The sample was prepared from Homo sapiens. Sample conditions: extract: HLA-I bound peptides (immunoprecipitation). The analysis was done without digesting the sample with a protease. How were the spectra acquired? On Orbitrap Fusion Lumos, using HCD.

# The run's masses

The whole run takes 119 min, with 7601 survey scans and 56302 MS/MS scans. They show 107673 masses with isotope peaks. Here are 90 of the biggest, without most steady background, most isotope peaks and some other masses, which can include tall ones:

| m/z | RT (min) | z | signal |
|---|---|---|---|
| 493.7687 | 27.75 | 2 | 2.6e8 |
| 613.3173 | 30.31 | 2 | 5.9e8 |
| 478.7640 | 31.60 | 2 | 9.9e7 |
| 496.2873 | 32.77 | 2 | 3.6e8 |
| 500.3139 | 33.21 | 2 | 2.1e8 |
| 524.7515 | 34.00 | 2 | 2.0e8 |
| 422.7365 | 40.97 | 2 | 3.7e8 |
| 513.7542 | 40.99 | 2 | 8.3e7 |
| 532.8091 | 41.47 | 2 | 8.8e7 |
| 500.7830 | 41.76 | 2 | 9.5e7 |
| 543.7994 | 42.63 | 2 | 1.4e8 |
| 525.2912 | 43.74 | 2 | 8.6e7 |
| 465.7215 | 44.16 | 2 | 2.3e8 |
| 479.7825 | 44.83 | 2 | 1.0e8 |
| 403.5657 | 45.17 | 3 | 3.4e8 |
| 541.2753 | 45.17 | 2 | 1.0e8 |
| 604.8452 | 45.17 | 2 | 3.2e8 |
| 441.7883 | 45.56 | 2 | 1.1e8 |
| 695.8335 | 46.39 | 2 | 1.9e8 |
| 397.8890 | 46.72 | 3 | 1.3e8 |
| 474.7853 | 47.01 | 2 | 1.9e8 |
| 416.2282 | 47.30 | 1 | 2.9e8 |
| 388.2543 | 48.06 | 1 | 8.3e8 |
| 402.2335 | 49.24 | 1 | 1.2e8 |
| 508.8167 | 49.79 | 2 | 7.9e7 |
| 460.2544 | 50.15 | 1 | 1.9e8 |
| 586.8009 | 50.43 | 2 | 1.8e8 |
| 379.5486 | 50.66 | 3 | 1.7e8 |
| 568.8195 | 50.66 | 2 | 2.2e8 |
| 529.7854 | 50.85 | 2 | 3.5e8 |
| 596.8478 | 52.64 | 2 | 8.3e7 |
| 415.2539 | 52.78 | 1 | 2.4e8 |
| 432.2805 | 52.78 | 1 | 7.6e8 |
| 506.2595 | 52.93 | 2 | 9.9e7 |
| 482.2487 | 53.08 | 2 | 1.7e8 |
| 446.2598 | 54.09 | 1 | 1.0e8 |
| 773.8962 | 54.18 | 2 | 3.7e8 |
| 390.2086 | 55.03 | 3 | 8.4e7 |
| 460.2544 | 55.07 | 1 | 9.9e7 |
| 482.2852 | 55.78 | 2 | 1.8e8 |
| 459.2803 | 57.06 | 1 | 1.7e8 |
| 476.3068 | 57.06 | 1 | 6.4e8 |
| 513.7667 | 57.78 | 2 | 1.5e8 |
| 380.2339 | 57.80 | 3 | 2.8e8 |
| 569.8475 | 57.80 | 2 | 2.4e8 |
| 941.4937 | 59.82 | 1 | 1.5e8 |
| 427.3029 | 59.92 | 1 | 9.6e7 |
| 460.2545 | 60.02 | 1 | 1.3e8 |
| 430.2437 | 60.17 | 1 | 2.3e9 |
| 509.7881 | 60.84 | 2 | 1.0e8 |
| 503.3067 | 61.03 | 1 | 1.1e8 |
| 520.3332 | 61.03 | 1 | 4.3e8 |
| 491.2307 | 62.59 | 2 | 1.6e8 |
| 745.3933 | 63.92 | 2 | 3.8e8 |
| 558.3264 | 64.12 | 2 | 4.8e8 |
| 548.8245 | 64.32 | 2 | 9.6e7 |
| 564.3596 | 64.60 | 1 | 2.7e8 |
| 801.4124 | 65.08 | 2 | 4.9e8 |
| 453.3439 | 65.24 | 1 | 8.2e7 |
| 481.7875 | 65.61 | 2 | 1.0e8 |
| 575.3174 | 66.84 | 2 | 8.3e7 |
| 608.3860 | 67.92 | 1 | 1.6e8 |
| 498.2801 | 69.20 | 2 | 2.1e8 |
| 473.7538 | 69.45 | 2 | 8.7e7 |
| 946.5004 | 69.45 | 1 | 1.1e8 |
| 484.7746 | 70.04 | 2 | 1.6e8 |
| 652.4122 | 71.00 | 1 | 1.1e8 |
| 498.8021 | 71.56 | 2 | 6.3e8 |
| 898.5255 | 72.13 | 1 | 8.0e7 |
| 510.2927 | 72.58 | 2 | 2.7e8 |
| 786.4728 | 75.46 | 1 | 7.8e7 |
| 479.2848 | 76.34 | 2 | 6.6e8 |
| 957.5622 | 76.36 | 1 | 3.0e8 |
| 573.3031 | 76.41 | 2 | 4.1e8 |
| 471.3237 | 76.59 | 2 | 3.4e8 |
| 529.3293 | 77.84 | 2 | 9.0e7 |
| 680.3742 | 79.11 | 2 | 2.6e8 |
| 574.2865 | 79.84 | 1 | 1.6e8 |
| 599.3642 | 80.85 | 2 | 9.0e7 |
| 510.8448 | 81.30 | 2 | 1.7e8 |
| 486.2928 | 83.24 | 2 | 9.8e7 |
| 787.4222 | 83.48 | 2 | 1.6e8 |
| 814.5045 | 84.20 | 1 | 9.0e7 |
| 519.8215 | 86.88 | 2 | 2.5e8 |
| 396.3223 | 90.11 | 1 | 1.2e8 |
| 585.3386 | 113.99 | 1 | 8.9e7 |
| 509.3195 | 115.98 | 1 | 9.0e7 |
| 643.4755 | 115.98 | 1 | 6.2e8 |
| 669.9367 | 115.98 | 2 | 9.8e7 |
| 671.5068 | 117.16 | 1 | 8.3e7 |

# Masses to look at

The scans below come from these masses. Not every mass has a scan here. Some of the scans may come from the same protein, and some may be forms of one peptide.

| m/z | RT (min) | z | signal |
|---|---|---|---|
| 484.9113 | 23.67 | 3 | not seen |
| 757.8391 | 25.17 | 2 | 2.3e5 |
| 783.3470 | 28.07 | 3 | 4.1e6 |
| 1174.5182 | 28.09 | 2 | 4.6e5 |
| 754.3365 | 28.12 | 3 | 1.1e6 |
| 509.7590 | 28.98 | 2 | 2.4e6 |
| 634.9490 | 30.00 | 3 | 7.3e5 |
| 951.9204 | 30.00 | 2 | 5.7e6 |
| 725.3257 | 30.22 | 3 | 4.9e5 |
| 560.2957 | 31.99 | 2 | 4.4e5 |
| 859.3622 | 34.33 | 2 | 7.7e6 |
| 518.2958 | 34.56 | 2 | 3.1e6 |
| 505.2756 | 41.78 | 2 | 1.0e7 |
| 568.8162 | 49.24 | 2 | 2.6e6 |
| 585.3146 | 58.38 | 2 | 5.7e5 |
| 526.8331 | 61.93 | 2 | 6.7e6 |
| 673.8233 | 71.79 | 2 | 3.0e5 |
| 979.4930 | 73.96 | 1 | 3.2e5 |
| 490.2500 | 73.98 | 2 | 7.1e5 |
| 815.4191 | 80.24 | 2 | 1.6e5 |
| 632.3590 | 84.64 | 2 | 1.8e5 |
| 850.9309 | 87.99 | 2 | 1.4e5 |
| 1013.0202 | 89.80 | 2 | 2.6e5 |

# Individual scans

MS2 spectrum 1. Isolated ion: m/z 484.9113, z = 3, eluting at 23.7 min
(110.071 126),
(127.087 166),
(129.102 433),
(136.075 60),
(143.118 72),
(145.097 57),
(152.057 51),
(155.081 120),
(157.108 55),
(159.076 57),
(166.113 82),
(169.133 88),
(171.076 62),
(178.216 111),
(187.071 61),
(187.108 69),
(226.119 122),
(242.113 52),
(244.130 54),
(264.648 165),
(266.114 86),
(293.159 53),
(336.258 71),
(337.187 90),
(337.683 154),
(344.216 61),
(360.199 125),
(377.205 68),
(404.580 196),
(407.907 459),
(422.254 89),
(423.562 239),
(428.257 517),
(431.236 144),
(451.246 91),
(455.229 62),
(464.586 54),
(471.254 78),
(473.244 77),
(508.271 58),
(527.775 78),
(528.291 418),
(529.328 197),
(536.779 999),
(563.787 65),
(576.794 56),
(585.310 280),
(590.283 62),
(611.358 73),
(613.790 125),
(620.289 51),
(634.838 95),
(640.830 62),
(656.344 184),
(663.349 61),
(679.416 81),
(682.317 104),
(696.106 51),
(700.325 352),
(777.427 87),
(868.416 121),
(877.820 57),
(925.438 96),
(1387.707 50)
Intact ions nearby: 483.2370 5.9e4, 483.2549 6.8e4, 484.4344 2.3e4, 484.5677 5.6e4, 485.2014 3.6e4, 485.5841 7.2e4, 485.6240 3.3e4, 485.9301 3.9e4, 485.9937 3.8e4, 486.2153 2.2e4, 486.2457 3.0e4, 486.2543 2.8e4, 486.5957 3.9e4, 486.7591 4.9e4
Hits:
1. QAEAKGDAPGPRGEA-(amid), probability 80%
2. QAEAKGDPAGPRGEA-(amid), probability 10%
Two adjacent residues could be the other way round.
Peak assignments for the leading candidate: 226.12 is internal APG, 264.65 is y5++, 377.21 is y8++, 431.24 is y4, 528.29 is y5, 682.32 is b7-H2O, 700.33 is b7, 868.42 is b9, 925.44 is b10

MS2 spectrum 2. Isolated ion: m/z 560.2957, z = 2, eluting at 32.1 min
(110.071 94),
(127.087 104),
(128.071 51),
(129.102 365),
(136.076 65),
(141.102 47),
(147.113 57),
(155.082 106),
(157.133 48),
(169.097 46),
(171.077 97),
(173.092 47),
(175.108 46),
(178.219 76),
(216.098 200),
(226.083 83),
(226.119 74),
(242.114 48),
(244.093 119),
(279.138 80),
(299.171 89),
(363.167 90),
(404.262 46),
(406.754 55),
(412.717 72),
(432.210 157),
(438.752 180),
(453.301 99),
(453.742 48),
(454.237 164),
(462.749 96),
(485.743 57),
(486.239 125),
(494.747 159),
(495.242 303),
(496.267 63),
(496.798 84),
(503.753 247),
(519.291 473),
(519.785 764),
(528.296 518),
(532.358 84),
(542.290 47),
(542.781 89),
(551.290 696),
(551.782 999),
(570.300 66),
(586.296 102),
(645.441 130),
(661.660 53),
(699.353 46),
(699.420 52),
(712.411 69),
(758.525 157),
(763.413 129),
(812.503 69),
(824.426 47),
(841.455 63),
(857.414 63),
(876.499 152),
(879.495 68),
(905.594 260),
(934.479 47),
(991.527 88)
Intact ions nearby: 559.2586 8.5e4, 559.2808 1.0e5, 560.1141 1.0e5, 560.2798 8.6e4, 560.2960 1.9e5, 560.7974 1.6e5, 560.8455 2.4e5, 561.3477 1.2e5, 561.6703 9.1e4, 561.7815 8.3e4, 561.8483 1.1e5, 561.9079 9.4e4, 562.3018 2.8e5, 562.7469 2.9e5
Hits:
1. QDLARKEM(ox)L, probability 99%
Peak assignments: 216.10 is a2, 226.08 is b2-H2O, 244.09 is b2, 279.14 is y2, 406.75 is y7-CH4SO++, 412.72 is b7-NH3++, 438.75 is y7++, 485.74 is b8-H2O++, 486.24 is b8-NH3++, 494.75 is b8++, 496.27 is y8++, 528.30 is p-CH4SO++, 551.29 is p-H2O++, 551.78 is p-NH3++, 699.42 is y6-CH4SO, 712.41 is b6, 763.41 is y6, 812.50 is y7-CH4SO, 824.43 is b7-NH3, 841.46 is b7, 876.50 is y7, 991.53 is y8

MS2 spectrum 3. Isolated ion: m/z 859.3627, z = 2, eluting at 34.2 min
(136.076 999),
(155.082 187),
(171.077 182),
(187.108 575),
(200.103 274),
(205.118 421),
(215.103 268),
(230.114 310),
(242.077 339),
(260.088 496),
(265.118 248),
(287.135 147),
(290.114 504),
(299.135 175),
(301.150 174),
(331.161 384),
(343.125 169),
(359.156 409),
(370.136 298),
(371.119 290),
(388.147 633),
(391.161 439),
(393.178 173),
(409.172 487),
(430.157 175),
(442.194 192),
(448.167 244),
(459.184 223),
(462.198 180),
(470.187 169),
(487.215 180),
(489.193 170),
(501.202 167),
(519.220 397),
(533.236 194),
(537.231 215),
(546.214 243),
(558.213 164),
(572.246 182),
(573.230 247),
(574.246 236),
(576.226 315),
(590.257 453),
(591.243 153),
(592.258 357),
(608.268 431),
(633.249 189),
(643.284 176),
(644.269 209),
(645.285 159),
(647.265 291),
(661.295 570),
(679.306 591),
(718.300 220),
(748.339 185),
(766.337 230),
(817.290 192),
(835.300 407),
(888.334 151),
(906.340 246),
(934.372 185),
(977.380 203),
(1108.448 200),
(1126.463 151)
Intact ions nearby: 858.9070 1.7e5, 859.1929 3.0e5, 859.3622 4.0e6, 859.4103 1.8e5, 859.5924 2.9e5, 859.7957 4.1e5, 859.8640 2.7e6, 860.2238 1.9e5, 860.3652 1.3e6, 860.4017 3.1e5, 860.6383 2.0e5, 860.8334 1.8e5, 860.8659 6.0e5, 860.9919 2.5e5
Hits:
1. GSYTQAASSDSAQGSDVS, probability 90%
Peak assignments: 136.08 is imm(Y), 187.11 is y2-H2O, 200.10 is internal QA, 205.12 is y2, 215.10 is internal DV, 230.11 is internal TQ, 242.08 is internal GSD-H2O, 260.09 is internal GSD, 265.12 is internal YT, 287.14 is internal SAQ, 290.11 is b3-H2O, 301.15 is internal TQA, 359.16 is internal GSDV, 388.15 is internal QGSD, 391.16 is b4-H2O, 393.18 is internal YTQ, 409.17 is b4, 519.22 is b5-H2O, 537.23 is b5, 574.25 is y6-H2O, 590.26 is b6-H2O, 591.24 is b6-NH3, 592.26 is y6, 608.27 is b6, 645.29 is y7-H2O, 661.30 is b7-H2O, 679.31 is b7, 766.34 is b8, 934.37 is y10-H2O, 1108.45 is b12-H2O, 1126.46 is b12

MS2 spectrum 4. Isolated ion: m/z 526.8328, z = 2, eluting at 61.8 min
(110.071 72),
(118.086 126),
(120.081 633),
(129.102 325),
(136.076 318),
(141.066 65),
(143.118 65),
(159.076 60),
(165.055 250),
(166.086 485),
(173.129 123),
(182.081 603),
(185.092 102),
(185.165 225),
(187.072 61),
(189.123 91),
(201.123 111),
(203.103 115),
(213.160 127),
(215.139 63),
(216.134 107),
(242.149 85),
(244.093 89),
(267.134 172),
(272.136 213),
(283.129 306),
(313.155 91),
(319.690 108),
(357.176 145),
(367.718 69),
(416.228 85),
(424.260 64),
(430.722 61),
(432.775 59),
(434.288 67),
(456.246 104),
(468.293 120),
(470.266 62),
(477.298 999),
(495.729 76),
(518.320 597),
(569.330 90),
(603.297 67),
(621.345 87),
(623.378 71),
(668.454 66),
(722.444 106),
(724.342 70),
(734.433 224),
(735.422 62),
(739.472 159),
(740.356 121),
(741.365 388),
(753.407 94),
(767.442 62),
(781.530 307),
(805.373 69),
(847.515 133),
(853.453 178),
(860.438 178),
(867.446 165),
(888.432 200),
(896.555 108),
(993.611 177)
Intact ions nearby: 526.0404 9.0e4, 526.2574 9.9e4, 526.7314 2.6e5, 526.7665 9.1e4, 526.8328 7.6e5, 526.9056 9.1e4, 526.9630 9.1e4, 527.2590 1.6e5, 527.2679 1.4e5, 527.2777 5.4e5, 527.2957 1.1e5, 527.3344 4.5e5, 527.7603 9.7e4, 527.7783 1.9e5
Hits:
1. RDLPRLLAV, probability 99%
Peak assignments: 118.09 is y1, 189.12 is y2, 272.14 is b2, 319.69 is b5++, 367.72 is b6-NH3++, 424.26 is b7-NH3++, 432.78 is b7++, 468.29 is b8++, 518.32 is p-NH3++, 621.35 is b5-NH3, 734.43 is b6-NH3, 781.53 is y7, 847.52 is b7-NH3, 896.56 is y8
Probably mixed in: ADNARVNFF (2+, m/z 527.26): 166.09 is y1, 187.07 is b2, 313.16 is y2, 741.37 is b7, 753.41 is y6, 867.45 is y7, 888.43 is b8

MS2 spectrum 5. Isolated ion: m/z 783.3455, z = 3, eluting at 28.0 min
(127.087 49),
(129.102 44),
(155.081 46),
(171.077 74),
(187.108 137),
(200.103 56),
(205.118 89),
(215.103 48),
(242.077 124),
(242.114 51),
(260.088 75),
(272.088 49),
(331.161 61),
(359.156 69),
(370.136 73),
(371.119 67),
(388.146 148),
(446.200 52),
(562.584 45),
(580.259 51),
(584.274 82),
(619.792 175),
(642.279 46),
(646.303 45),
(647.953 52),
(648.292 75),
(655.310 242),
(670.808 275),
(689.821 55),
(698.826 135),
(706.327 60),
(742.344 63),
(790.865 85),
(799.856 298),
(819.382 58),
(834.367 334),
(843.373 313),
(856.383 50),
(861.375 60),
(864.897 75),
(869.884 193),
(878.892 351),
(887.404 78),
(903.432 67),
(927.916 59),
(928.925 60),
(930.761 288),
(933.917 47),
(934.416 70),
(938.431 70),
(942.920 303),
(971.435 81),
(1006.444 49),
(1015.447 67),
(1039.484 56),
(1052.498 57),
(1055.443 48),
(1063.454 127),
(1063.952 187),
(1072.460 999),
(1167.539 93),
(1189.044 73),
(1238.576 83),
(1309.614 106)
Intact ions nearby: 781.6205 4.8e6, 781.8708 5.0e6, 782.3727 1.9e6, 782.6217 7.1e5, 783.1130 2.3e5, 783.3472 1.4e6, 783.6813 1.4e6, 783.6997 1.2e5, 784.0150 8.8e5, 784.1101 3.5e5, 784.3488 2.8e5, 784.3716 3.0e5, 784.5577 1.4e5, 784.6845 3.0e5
Relative to scan 3, this peptide measures about 630.30 Da heavier. The peaks in common include that scan's y2. Shifted by that mass: that scan's b4 to 1039.48 (b10 here), b5 to 1167.54 (b11 here), b6 to 1238.58 (b12 here), b7 to 1309.61 (b13 here).
Hits:
1. SSDRKGGSYTQAASSDSAQGSDVS, probability 99%
Peak assignments: 187.11 is y2-H2O, 200.10 is internal QA, 205.12 is y2, 215.10 is internal DV, 242.08 is internal GSD-H2O, 260.09 is internal GSD, 272.09 is b3-H2O, 359.16 is internal GSDV, 388.15 is internal QGSD, 446.20 is b4, 584.27 is b11++, 619.79 is b12++, 646.30 is b13-H2O++, 655.31 is b13++, 689.82 is b14-H2O++, 698.83 is b14++, 742.34 is b15++, 799.86 is b16++, 834.37 is b17-H2O++, 843.37 is b17++, 869.88 is b18-H2O++, 878.89 is b18++, 933.92 is b19-H2O++, 934.42 is b19-H2O++ 13C, 938.43 is b9, 942.92 is b19++, 971.44 is b20++, 1039.48 is b10, 1063.45 is b22-H2O++, 1063.95 is b22-NH3++, 1072.46 is b22++, 1167.54 is b11, 1238.58 is b12, 1309.61 is b13

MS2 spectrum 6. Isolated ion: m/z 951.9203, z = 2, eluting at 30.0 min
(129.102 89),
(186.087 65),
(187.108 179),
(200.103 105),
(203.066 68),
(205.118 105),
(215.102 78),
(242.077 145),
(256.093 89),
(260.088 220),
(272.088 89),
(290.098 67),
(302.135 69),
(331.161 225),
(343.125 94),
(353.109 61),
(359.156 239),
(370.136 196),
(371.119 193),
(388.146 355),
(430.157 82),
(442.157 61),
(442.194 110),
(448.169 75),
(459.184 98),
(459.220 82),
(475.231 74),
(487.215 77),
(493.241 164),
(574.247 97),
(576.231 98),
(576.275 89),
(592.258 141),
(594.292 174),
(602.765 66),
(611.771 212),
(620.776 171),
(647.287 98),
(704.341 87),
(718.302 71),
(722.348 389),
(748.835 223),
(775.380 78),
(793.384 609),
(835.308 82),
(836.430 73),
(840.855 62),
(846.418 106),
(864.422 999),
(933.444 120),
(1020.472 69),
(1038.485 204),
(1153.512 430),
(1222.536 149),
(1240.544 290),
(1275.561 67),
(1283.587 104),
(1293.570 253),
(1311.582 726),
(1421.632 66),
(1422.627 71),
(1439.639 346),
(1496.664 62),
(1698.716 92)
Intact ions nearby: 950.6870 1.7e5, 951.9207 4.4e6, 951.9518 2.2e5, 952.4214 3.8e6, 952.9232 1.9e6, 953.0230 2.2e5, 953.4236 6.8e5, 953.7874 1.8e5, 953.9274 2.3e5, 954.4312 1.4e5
Compared with scan 3, this peptide measures about 185.12 Da heavier. Recurring here: scan 3's y2 and y6. Shifted by that mass: scan 3's b4 to 594.29 (b6 here), b5 to 722.35 (b7 here), b6 to 793.38 (b8 here), b7 to 864.42 (b9 here), b12 to 1311.58 (b14 here).
Hits:
1. KGGSYTQAASSDSAQGSDVS, probability 99%
Peak assignments: 186.09 is internal QG, 187.11 is y2-H2O, 200.10 is internal QA, 203.07 is internal SD, 205.12 is y2, 215.10 is internal DV, 242.08 is internal GSD-H2O, 260.09 is internal GSD, 272.09 is internal SSD-H2O, 290.10 is internal SSD, 302.14 is y3-H2O, 359.16 is internal GSDV, 388.15 is internal QGSD, 475.23 is b5-H2O, 493.24 is b5, 574.25 is y6-H2O, 576.28 is b6-H2O, 592.26 is y6, 594.29 is b6, 611.77 is b13-H2O++, 620.78 is b13++, 647.29 is b14-H2O++, 704.34 is b7-H2O, 722.35 is b7, 748.84 is b16++, 775.38 is b8-H2O, 793.38 is b8, 836.43 is a9, 840.86 is b18-H2O++, 846.42 is b9-H2O, 864.42 is b9, 933.44 is b10-H2O, 1020.47 is b11-H2O, 1038.49 is b11, 1153.51 is b12, 1222.54 is b13-H2O, 1240.54 is b13, 1283.59 is a14, 1293.57 is b14-H2O, 1311.58 is b14, 1421.63 is b15-H2O, 1422.63 is b15-H2O 13C, 1439.64 is b15, 1496.66 is b16, 1698.72 is b18

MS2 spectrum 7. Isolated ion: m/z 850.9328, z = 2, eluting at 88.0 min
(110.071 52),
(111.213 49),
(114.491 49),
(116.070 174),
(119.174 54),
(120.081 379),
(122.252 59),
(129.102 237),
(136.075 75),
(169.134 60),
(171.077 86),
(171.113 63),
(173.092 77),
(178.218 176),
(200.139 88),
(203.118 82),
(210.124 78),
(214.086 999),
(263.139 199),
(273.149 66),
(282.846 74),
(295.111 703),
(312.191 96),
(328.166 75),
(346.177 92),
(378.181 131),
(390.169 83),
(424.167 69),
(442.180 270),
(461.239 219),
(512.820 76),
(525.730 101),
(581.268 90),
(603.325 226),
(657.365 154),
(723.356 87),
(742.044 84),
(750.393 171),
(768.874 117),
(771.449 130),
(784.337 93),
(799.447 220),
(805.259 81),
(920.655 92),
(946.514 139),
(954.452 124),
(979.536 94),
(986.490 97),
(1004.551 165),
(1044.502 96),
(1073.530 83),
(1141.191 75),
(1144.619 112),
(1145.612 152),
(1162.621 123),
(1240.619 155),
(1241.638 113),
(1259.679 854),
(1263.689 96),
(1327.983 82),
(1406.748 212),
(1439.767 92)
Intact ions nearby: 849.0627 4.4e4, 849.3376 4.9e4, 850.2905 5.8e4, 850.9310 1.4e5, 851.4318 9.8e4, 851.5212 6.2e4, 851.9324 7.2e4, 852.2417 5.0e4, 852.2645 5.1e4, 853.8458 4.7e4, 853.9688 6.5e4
Hits:
1. FM(ox)FPGTPLHPVPTFP, probability 99%
Peak assignments: 110.07 is imm(H), 116.07 is y1, 120.08 is imm(F), 263.14 is y2, 295.11 is b2, 312.19 is internal TPL, 346.18 is y3-H2O, 378.18 is b3-CH4SO, 424.17 is b3-H2O, 442.18 is b3, 461.24 is y4, 603.33 is internal PGTPLH, 657.37 is y6, 1004.55 is y9, 1044.50 is b9, 1144.62 is y11-H2O, 1145.61 is y11-H2O 13C, 1162.62 is y11, 1240.62 is b11, 1259.68 is y12, 1406.75 is y13

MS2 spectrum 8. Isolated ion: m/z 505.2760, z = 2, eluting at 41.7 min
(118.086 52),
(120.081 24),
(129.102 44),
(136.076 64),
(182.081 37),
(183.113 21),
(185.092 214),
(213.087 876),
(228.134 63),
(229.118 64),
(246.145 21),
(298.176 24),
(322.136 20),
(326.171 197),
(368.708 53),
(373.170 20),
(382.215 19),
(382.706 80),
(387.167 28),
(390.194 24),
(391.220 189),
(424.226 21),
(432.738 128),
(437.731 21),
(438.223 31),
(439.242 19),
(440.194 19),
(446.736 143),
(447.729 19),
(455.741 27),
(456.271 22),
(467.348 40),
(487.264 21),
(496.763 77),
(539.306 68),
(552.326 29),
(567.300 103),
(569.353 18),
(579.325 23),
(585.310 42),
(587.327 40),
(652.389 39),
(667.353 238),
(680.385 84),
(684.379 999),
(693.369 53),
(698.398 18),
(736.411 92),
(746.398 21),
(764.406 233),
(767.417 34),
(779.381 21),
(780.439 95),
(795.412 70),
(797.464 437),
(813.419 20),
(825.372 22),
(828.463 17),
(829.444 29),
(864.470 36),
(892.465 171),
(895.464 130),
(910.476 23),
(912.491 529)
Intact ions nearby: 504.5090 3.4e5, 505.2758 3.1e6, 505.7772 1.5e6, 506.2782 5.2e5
Hits:
1. PDLPRNAQV, probability 99%
Peak assignments: 118.09 is y1, 185.09 is a2, 213.09 is b2, 228.13 is y2-H2O, 229.12 is y2-NH3, 246.15 is y2, 298.18 is a3, 326.17 is b3, 382.71 is b7++, 437.73 is b8-H2O++, 438.22 is b8-NH3++, 439.24 is internal PRNA, 446.74 is b8++, 496.76 is p-NH3++, 567.30 is internal PRNAQ, 579.33 is b5, 587.33 is y5, 667.35 is y6-NH3, 684.38 is y6, 693.37 is b6, 736.41 is a7, 746.40 is b7-H2O, 764.41 is b7, 780.44 is y7-NH3, 797.46 is y7, 864.47 is a8, 892.47 is b8, 895.46 is y8-NH3, 912.49 is y8

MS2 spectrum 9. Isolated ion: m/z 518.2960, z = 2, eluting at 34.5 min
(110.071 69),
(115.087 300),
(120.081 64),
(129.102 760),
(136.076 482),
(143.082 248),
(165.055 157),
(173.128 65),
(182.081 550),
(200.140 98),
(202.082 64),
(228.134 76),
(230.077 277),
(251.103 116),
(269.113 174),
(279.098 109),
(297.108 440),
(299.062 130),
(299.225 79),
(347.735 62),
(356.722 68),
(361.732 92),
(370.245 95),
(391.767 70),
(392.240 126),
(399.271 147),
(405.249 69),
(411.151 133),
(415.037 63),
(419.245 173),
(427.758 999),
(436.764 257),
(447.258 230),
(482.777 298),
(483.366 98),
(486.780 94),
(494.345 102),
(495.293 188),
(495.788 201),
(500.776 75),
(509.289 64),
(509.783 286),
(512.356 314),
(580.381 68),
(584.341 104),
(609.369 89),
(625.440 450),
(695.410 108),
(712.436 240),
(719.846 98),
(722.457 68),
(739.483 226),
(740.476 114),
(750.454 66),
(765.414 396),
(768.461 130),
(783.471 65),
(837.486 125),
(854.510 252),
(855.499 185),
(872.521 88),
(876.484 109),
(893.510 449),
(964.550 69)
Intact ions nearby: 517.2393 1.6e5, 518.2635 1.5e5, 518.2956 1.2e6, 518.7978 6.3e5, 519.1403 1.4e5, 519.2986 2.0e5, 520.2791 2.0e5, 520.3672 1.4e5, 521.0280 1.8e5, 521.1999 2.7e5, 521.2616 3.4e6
Hits:
1. AAKKLINDY, probability 99%
Peak assignments: 115.09 is a2, 136.08 is imm(Y), 143.08 is b2, 182.08 is y1, 200.14 is b4++, 202.08 is internal ND-CO, 228.13 is internal IN, 230.08 is internal ND, 279.10 is y2-H2O, 297.11 is y2, 361.73 is b7-NH3++, 370.25 is b7++, 399.27 is b4, 411.15 is y3, 419.25 is b8-NH3++, 427.76 is b8++, 447.26 is y7++, 482.78 is y8++, 483.37 is internal KKLI, 494.35 is b5-H2O, 509.29 is p-H2O++, 509.78 is p-NH3++, 512.36 is b5, 625.44 is b6, 722.46 is b7-NH3, 739.48 is b7, 765.41 is y6, 837.49 is b8-NH3, 854.51 is b8, 876.48 is y7-NH3, 893.51 is y7, 964.55 is y8

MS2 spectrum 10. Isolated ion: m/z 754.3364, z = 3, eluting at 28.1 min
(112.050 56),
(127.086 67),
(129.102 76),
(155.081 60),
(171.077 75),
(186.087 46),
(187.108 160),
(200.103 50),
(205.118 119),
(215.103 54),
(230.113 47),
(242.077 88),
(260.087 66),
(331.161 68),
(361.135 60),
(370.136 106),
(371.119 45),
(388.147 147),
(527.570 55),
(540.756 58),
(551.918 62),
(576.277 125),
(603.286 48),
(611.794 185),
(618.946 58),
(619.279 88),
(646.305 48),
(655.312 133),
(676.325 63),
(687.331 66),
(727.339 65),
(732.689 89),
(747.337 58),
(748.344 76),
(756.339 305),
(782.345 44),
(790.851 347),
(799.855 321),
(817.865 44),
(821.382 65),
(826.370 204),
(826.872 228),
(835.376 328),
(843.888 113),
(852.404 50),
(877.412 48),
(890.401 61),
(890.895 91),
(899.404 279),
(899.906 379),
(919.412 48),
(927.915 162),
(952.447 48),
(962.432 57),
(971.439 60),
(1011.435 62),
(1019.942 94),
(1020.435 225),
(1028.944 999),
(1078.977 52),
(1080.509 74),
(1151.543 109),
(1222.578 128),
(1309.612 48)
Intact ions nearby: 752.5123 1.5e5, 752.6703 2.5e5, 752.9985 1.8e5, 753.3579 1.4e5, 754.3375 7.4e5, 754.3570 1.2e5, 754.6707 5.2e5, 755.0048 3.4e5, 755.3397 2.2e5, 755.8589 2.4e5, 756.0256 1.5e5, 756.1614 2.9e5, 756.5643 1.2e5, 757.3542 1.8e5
Relative to scan 5, this peptide measures about 87.03 Da lighter. Shared peaks include scan 5's y2. Shifted by that mass, divided by the ion's charge: scan 5's b10 to 952.45 (b9 here), b11 to 1080.51 (b10 here), b11++ to 540.76 (b10++ here), b12 to 1151.54 (b11 here), b12++ to 576.28 (b11++ here).
Hits:
1. SDRKGGSYTQAASSDSAQGSDVS, probability 99%
Peak assignments: 186.09 is internal QG, 187.11 is y2-H2O, 200.10 is internal QA, 205.12 is y2, 215.10 is internal DV, 230.11 is internal TQ, 242.08 is internal GSD-H2O, 260.09 is internal GSD, 361.14 is internal ASSD, 388.15 is internal QGSD, 540.76 is b10++, 576.28 is b11++, 603.29 is b12-NH3++, 611.79 is b12++, 646.31 is b13-H2O++, 655.31 is b13++, 747.34 is b15-H2O++, 756.34 is b15++, 790.85 is b16-H2O++, 799.86 is b16++, 826.37 is b17-H2O++, 826.87 is b17-H2O++ 13C, 835.38 is b17++, 890.40 is b18-H2O++, 890.90 is b18-NH3++, 899.40 is b18++, 899.91 is b18++ 13C, 927.92 is b19++, 952.45 is b9, 962.43 is b20-H2O++, 971.44 is b20++, 1019.94 is b21-H2O++, 1020.44 is b21-NH3++, 1028.94 is b21++, 1078.98 is y22-NH3++, 1080.51 is b10, 1151.54 is b11, 1222.58 is b12, 1309.61 is b13

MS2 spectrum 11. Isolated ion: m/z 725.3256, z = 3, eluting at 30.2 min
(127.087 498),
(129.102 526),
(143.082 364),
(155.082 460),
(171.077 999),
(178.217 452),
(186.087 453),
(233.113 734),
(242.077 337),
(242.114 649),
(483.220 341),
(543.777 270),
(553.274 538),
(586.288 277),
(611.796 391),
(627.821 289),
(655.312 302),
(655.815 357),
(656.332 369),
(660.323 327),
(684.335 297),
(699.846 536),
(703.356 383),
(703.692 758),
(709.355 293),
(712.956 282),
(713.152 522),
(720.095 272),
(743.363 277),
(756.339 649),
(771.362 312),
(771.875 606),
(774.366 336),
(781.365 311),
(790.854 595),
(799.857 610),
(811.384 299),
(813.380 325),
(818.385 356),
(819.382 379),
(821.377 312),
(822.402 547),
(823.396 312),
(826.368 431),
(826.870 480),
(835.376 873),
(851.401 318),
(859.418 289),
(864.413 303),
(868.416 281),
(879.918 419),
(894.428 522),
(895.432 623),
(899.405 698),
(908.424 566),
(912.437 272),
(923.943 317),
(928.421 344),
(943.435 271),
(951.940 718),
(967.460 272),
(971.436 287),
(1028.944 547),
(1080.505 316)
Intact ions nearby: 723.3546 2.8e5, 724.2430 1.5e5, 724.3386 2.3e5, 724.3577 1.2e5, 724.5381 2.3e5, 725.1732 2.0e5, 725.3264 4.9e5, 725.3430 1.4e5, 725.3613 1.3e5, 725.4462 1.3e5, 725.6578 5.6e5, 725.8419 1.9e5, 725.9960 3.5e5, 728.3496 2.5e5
Relative to scan 10, the neutral mass is about 87.03 Da lighter. The peaks in common include scan 10's b12++, b13++, b15++, b16++, b17++, b18++, b20++ and b21++.
Hits:
1. SDRKGGSYTQAASSDSAQGSDV, probability 90%
Peak assignments: 233.11 is y2, 611.80 is b12++, 655.31 is b13++, 655.82 is b13++ 13C, 756.34 is b15++, 790.85 is b16-H2O++, 799.86 is b16++, 826.37 is b17-H2O++, 826.87 is b17-NH3++, 835.38 is b17++, 851.40 is b8, 899.41 is b18++, 971.44 is b20++, 1028.94 is b21++, 1080.51 is b10

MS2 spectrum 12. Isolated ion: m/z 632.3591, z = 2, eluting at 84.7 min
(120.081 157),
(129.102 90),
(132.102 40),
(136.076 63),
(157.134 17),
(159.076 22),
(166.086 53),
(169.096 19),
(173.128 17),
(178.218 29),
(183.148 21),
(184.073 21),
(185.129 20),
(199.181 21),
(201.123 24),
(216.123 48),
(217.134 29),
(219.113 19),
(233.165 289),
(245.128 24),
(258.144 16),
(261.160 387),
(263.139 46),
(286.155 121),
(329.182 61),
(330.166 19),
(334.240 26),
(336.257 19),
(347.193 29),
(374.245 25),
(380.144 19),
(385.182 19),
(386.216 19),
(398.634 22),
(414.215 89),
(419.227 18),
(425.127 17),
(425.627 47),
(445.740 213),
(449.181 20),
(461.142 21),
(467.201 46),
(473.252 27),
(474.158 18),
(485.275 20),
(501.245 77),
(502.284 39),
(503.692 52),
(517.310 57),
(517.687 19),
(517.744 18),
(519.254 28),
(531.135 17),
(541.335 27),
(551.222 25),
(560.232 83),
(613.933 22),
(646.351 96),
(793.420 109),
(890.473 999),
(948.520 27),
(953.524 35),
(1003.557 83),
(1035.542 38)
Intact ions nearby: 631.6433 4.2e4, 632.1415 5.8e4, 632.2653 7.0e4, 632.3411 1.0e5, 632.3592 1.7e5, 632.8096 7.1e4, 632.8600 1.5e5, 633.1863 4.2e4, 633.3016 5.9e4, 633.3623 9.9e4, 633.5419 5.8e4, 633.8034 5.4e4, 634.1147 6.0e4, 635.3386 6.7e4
Hits:
1. FLIPFETRQL, probability 95%
Peak assignments: 120.08 is imm(F), 132.10 is y1, 217.13 is internal PF-CO, 233.17 is a2, 245.13 is internal PF, 261.16 is b2, 374.25 is b3, 386.22 is internal TRQ, 445.74 is y7++, 502.28 is y8++, 517.31 is y4, 646.35 is y5, 793.42 is y6, 890.47 is y7, 1003.56 is y8

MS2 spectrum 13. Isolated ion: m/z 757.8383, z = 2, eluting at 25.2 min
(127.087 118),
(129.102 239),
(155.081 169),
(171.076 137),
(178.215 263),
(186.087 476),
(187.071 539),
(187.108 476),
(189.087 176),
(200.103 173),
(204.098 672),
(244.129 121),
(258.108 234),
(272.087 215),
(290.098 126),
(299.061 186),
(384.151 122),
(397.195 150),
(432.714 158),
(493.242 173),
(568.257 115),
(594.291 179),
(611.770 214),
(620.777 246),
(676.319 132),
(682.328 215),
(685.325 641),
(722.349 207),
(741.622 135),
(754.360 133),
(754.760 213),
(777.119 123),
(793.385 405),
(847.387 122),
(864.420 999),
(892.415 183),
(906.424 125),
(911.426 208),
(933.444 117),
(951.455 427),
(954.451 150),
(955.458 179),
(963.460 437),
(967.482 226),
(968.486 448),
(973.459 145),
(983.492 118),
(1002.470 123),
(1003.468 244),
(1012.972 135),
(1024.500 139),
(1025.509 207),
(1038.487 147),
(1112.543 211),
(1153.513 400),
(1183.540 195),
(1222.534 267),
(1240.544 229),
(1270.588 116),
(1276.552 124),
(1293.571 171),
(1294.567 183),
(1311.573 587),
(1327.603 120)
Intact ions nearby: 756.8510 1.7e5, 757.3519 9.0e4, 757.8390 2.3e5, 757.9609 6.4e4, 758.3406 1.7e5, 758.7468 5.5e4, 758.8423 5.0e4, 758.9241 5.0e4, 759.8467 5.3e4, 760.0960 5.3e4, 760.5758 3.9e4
Compared with scan 6, this peptide measures about 388.16 Da lighter. Recurring here: scan 6's b7, b8, b9, b11, b12, b13, b13++ and b14. Shifted by that mass: scan 6's y6 to 204.10 (y2 here).
Hits:
1. KGGSYTQAASSDSAQG, probability 99%
Peak assignments: 186.09 is y2-H2O, 187.07 is y2-NH3, 200.10 is internal QA, 204.10 is y2, 258.11 is y3-NH3, 272.09 is internal SSD-H2O, 290.10 is internal SSD, 397.20 is b8++, 432.71 is b9++, 493.24 is b5, 568.26 is b12-H2O++, 594.29 is b6, 611.77 is b13-H2O++, 620.78 is b13++, 722.35 is b7, 793.39 is b8, 864.42 is b9, 933.44 is b10-H2O, 951.46 is b10, 1038.49 is b11, 1153.51 is b12, 1222.53 is b13-H2O, 1240.54 is b13, 1293.57 is b14-H2O, 1294.57 is b14-NH3, 1311.57 is b14

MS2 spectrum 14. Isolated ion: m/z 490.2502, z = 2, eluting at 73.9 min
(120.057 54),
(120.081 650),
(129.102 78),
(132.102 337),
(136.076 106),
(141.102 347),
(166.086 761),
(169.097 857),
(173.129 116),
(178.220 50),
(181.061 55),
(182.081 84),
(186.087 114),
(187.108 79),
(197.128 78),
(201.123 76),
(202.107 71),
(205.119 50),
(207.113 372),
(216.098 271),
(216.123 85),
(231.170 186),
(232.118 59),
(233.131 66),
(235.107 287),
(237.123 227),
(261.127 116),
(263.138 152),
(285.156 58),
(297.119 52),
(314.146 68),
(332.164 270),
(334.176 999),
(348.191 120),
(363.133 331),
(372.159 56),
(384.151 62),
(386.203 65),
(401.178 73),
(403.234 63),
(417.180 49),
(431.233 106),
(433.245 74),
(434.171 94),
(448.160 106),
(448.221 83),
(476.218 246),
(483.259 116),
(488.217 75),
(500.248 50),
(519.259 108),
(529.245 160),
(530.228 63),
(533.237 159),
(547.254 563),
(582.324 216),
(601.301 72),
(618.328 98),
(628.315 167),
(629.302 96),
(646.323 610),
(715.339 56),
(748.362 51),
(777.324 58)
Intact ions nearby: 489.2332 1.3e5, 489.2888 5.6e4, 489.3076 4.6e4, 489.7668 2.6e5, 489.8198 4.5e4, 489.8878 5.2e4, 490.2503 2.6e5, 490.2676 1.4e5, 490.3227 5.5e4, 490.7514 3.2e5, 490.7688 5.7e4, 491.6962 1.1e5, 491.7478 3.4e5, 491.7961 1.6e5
Hits:
1. SQM(ox)IAVPAF, probability 99%
Peak assignments: 120.08 is imm(F), 141.10 is internal PA-CO, 166.09 is y1, 169.10 is internal PA, 197.13 is internal VP, 216.10 is b2, 233.13 is internal M(ox)I-CO, 237.12 is y2, 261.13 is internal M(ox)I, 332.16 is internal M(ox)IA, 334.18 is y3, 363.13 is b3, 431.23 is internal M(ox)IAV, 433.25 is y4, 448.22 is a4, 476.22 is b4, 483.26 is b5-CH4SO, 519.26 is a5, 529.25 is b5-H2O, 530.23 is b5-NH3, 547.25 is b5, 582.32 is b6-CH4SO, 618.33 is a6, 628.32 is b6-H2O, 629.30 is b6-NH3, 646.32 is b6

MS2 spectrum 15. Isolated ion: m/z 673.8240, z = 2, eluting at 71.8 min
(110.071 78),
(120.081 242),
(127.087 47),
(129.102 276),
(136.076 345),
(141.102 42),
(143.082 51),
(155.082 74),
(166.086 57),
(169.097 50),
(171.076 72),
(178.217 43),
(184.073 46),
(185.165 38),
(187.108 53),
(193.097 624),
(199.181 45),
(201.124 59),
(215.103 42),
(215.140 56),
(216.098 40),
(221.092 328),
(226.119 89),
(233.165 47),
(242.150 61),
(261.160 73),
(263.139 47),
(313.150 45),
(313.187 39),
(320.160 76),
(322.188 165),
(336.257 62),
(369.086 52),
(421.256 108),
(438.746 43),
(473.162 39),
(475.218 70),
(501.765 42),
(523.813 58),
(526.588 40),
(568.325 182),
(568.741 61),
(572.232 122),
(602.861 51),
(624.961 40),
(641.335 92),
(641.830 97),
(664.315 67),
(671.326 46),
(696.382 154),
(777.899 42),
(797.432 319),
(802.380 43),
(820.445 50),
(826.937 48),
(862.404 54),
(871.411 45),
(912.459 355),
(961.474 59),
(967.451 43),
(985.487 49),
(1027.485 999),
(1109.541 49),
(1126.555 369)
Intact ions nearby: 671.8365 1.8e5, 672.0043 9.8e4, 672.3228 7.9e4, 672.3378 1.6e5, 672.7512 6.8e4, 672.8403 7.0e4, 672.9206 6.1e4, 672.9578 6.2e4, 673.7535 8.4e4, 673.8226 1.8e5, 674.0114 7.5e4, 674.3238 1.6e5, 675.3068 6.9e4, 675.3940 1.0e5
Hits:
1. GYVDDTQFVRF, probability 99%
Peak assignments: 120.08 is imm(F), 136.08 is imm(Y), 166.09 is y1, 187.11 is internal VD-CO, 193.10 is a2, 215.10 is internal VD, 221.09 is b2, 263.14 is internal YV, 320.16 is b3, 322.19 is y2, 421.26 is y3, 568.33 is y4, 696.38 is y5, 797.43 is y6, 912.46 is y7, 1027.49 is y8, 1126.56 is y9

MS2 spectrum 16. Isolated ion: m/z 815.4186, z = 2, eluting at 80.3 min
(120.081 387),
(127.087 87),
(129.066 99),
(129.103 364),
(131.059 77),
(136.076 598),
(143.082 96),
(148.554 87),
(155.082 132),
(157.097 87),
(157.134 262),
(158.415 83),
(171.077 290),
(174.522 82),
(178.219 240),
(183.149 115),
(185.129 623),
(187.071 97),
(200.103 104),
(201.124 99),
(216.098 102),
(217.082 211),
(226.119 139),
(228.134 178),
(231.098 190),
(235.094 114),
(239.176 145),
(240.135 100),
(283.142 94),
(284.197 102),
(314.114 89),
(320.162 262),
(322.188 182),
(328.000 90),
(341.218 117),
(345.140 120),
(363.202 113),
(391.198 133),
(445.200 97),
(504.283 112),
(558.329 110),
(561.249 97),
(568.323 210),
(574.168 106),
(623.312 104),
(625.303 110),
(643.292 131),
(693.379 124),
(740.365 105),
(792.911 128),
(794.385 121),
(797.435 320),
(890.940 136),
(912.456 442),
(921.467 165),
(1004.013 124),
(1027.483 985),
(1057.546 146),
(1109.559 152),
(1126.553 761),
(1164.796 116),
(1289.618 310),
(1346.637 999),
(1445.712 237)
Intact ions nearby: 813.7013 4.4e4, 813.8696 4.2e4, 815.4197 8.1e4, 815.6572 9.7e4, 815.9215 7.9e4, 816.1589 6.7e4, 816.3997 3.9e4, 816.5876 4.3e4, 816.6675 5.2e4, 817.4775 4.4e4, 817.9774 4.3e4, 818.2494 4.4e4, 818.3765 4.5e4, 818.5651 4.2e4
Against scan 15, the neutral mass is about 283.19 Da heavier. The peaks in common include scan 15's y2, y4, y6, y7, y8 and y9. Shifted by that mass: that scan's b2 to 504.28 (b5 here).
Hits:
1. IAVGYVDDTQFVRF, probability 99%
Peak assignments: 120.08 is imm(F), 129.10 is internal VG-CO, 136.08 is imm(Y), 157.10 is internal VG, 157.13 is a2, 185.13 is b2, 217.08 is internal DT, 228.13 is internal AVG, 284.20 is b3, 320.16 is internal VGY, 322.19 is y2, 341.22 is b4, 345.14 is internal DTQ, 391.20 is internal AVGY, 504.28 is b5, 568.32 is y4, 797.44 is y6, 912.46 is y7, 1027.48 is y8, 1126.55 is y9, 1289.62 is y10, 1346.64 is y11, 1445.71 is y12

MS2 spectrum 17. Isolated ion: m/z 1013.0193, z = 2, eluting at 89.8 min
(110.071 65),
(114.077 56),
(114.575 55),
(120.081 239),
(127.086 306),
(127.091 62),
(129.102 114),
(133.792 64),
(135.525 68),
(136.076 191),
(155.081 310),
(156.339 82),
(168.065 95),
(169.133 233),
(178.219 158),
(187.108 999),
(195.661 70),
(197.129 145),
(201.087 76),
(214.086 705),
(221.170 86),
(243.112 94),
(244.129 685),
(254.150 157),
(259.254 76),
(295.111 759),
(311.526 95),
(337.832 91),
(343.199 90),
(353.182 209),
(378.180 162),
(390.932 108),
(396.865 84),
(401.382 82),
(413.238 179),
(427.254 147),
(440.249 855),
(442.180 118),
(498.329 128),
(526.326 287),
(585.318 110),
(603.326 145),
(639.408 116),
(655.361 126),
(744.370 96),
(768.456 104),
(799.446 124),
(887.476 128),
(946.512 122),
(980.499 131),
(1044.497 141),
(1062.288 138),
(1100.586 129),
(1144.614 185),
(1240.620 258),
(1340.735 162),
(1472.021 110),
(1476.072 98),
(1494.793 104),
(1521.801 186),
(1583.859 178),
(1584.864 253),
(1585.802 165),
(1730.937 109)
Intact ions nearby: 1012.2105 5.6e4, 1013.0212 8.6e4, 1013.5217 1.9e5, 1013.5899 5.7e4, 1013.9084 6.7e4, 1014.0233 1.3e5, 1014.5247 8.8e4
Against scan 7, the neutral mass is about 324.17 Da heavier. Shared peaks include scan 7's b2, b3, b9 and b11. Moved by the same mass: that scan's y1 to 440.25 (y5 here), y12 to 1583.86 (y16 here), y13 to 1730.94 (y17 here).
Hits:
1. FM(ox)FPGTPLHPVPTFPVGPA, probability 90%
Peak assignments: 110.07 is imm(H), 120.08 is imm(F), 187.11 is y2, 244.13 is y3, 254.15 is internal PVG, 295.11 is b2, 343.20 is y4, 353.18 is internal PGTP, 378.18 is b3-CH4SO, 440.25 is y5, 442.18 is b3, 603.33 is internal PGTPLH, 980.50 is b9-CH4SO, 1044.50 is b9, 1100.59 is y11-H2O, 1240.62 is b11, 1583.86 is y16, 1584.86 is y16 13C, 1585.80 is b14, 1730.94 is y17

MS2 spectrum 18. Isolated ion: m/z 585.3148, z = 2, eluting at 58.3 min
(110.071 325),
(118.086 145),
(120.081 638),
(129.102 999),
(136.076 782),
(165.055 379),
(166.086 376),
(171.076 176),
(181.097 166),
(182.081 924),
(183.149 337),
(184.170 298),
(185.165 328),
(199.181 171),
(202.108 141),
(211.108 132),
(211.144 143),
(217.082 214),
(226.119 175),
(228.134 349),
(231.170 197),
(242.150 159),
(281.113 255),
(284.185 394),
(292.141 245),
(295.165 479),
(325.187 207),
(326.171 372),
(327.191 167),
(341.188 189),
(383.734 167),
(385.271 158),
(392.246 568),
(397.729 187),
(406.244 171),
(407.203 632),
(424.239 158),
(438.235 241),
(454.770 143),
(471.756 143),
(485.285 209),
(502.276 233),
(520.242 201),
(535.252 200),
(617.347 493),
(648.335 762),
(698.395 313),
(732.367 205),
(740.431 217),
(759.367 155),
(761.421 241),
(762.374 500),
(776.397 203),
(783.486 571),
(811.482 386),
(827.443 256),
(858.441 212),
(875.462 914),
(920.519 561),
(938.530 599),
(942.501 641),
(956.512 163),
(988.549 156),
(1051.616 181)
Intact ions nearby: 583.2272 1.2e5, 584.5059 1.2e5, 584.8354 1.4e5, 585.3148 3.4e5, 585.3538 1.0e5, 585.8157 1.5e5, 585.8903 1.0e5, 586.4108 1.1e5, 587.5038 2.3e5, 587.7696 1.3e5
Hits:
1. VQKNYELLY, probability 98%
Peak assignments: 136.08 is imm(Y), 182.08 is y1, 211.11 is b2-NH3, 228.13 is b2, 295.17 is y2, 438.24 is b7++, 520.24 is internal NYEL, 535.25 is internal KNYE, 762.37 is b6, 858.44 is b7-NH3, 875.46 is b7, 942.50 is y7, 988.55 is b8
Probably mixed in: KVPQVSTPTLV (2+, m/z 584.85): 118.09 is y1, 231.17 is y2, 617.35 is y6, 740.43 is b7, 938.53 is b9, 1051.62 is b10

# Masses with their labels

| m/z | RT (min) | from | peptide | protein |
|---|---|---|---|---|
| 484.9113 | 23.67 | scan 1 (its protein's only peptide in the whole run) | QAEAKGDAPGPRGEA-(amid) (uncertain) | CGREF1, if the peptide is right (rests on one peptide) |
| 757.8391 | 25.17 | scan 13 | KGGSYTQAASSDSAQG | HLA-A |
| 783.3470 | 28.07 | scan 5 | SSDRKGGSYTQAASSDSAQGSDVS | HLA-A |
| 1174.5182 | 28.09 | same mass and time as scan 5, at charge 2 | SSDRKGGSYTQAASSDSAQGSDVS | HLA-A |
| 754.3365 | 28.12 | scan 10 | SDRKGGSYTQAASSDSAQGSDVS | HLA-A |
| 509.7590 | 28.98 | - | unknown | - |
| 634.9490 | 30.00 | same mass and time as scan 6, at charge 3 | KGGSYTQAASSDSAQGSDVS | HLA-A |
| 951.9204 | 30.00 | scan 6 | KGGSYTQAASSDSAQGSDVS | HLA-A |
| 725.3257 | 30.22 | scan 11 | SDRKGGSYTQAASSDSAQGSDV | HLA-A |
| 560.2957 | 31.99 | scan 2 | QDLARKEM(ox)L | KIAA2013 |
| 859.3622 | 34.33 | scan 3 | GSYTQAASSDSAQGSDVS | HLA-A |
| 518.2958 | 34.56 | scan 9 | AAKKLINDY | SERPINA3 |
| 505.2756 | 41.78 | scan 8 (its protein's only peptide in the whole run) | PDLPRNAQV | PIK3C3 (rests on one peptide) |
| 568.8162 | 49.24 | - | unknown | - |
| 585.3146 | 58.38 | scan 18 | VQKNYELLY | EFR3A |
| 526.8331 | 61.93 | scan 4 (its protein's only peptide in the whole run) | RDLPRLLAV | CDK5RAP1 (rests on one peptide) |
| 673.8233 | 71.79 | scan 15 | GYVDDTQFVRF | HLA-A (or a close relative) |
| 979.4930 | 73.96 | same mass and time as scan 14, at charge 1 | SQM(ox)IAVPAF | EFR3A |
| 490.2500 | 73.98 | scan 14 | SQM(ox)IAVPAF | EFR3A |
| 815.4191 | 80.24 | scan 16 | IAVGYVDDTQFVRF | HLA-A |
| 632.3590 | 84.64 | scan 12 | FLIPFETRQL | HECTD1 |
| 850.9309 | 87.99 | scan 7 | FM(ox)FPGTPLHPVPTFP | MBNL2 |
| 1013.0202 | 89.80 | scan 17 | FM(ox)FPGTPLHPVPTFPVGPA | MBNL2 |

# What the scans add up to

- Scans 3, 5, 6, 10, 11, 13, 15 and 16: 8 peptides of HLA class I histocompatibility antigen, A alpha chain (HLA-A, P04439). These scans cover residues 47-60 and 336-359 of its 365 residues. 1 of the peptides could also come from a close relative.
- Scans 7 and 17: 2 peptides of Muscleblind-like protein 2 (MBNL2, Q5VZF2). These scans cover residues 103-121 of its 373 residues.
- Scans 14 and 18: 2 peptides of Protein EFR3 homolog A (EFR3A, Q14156). These scans cover residues 544-552 and 609-617 of its 821 residues.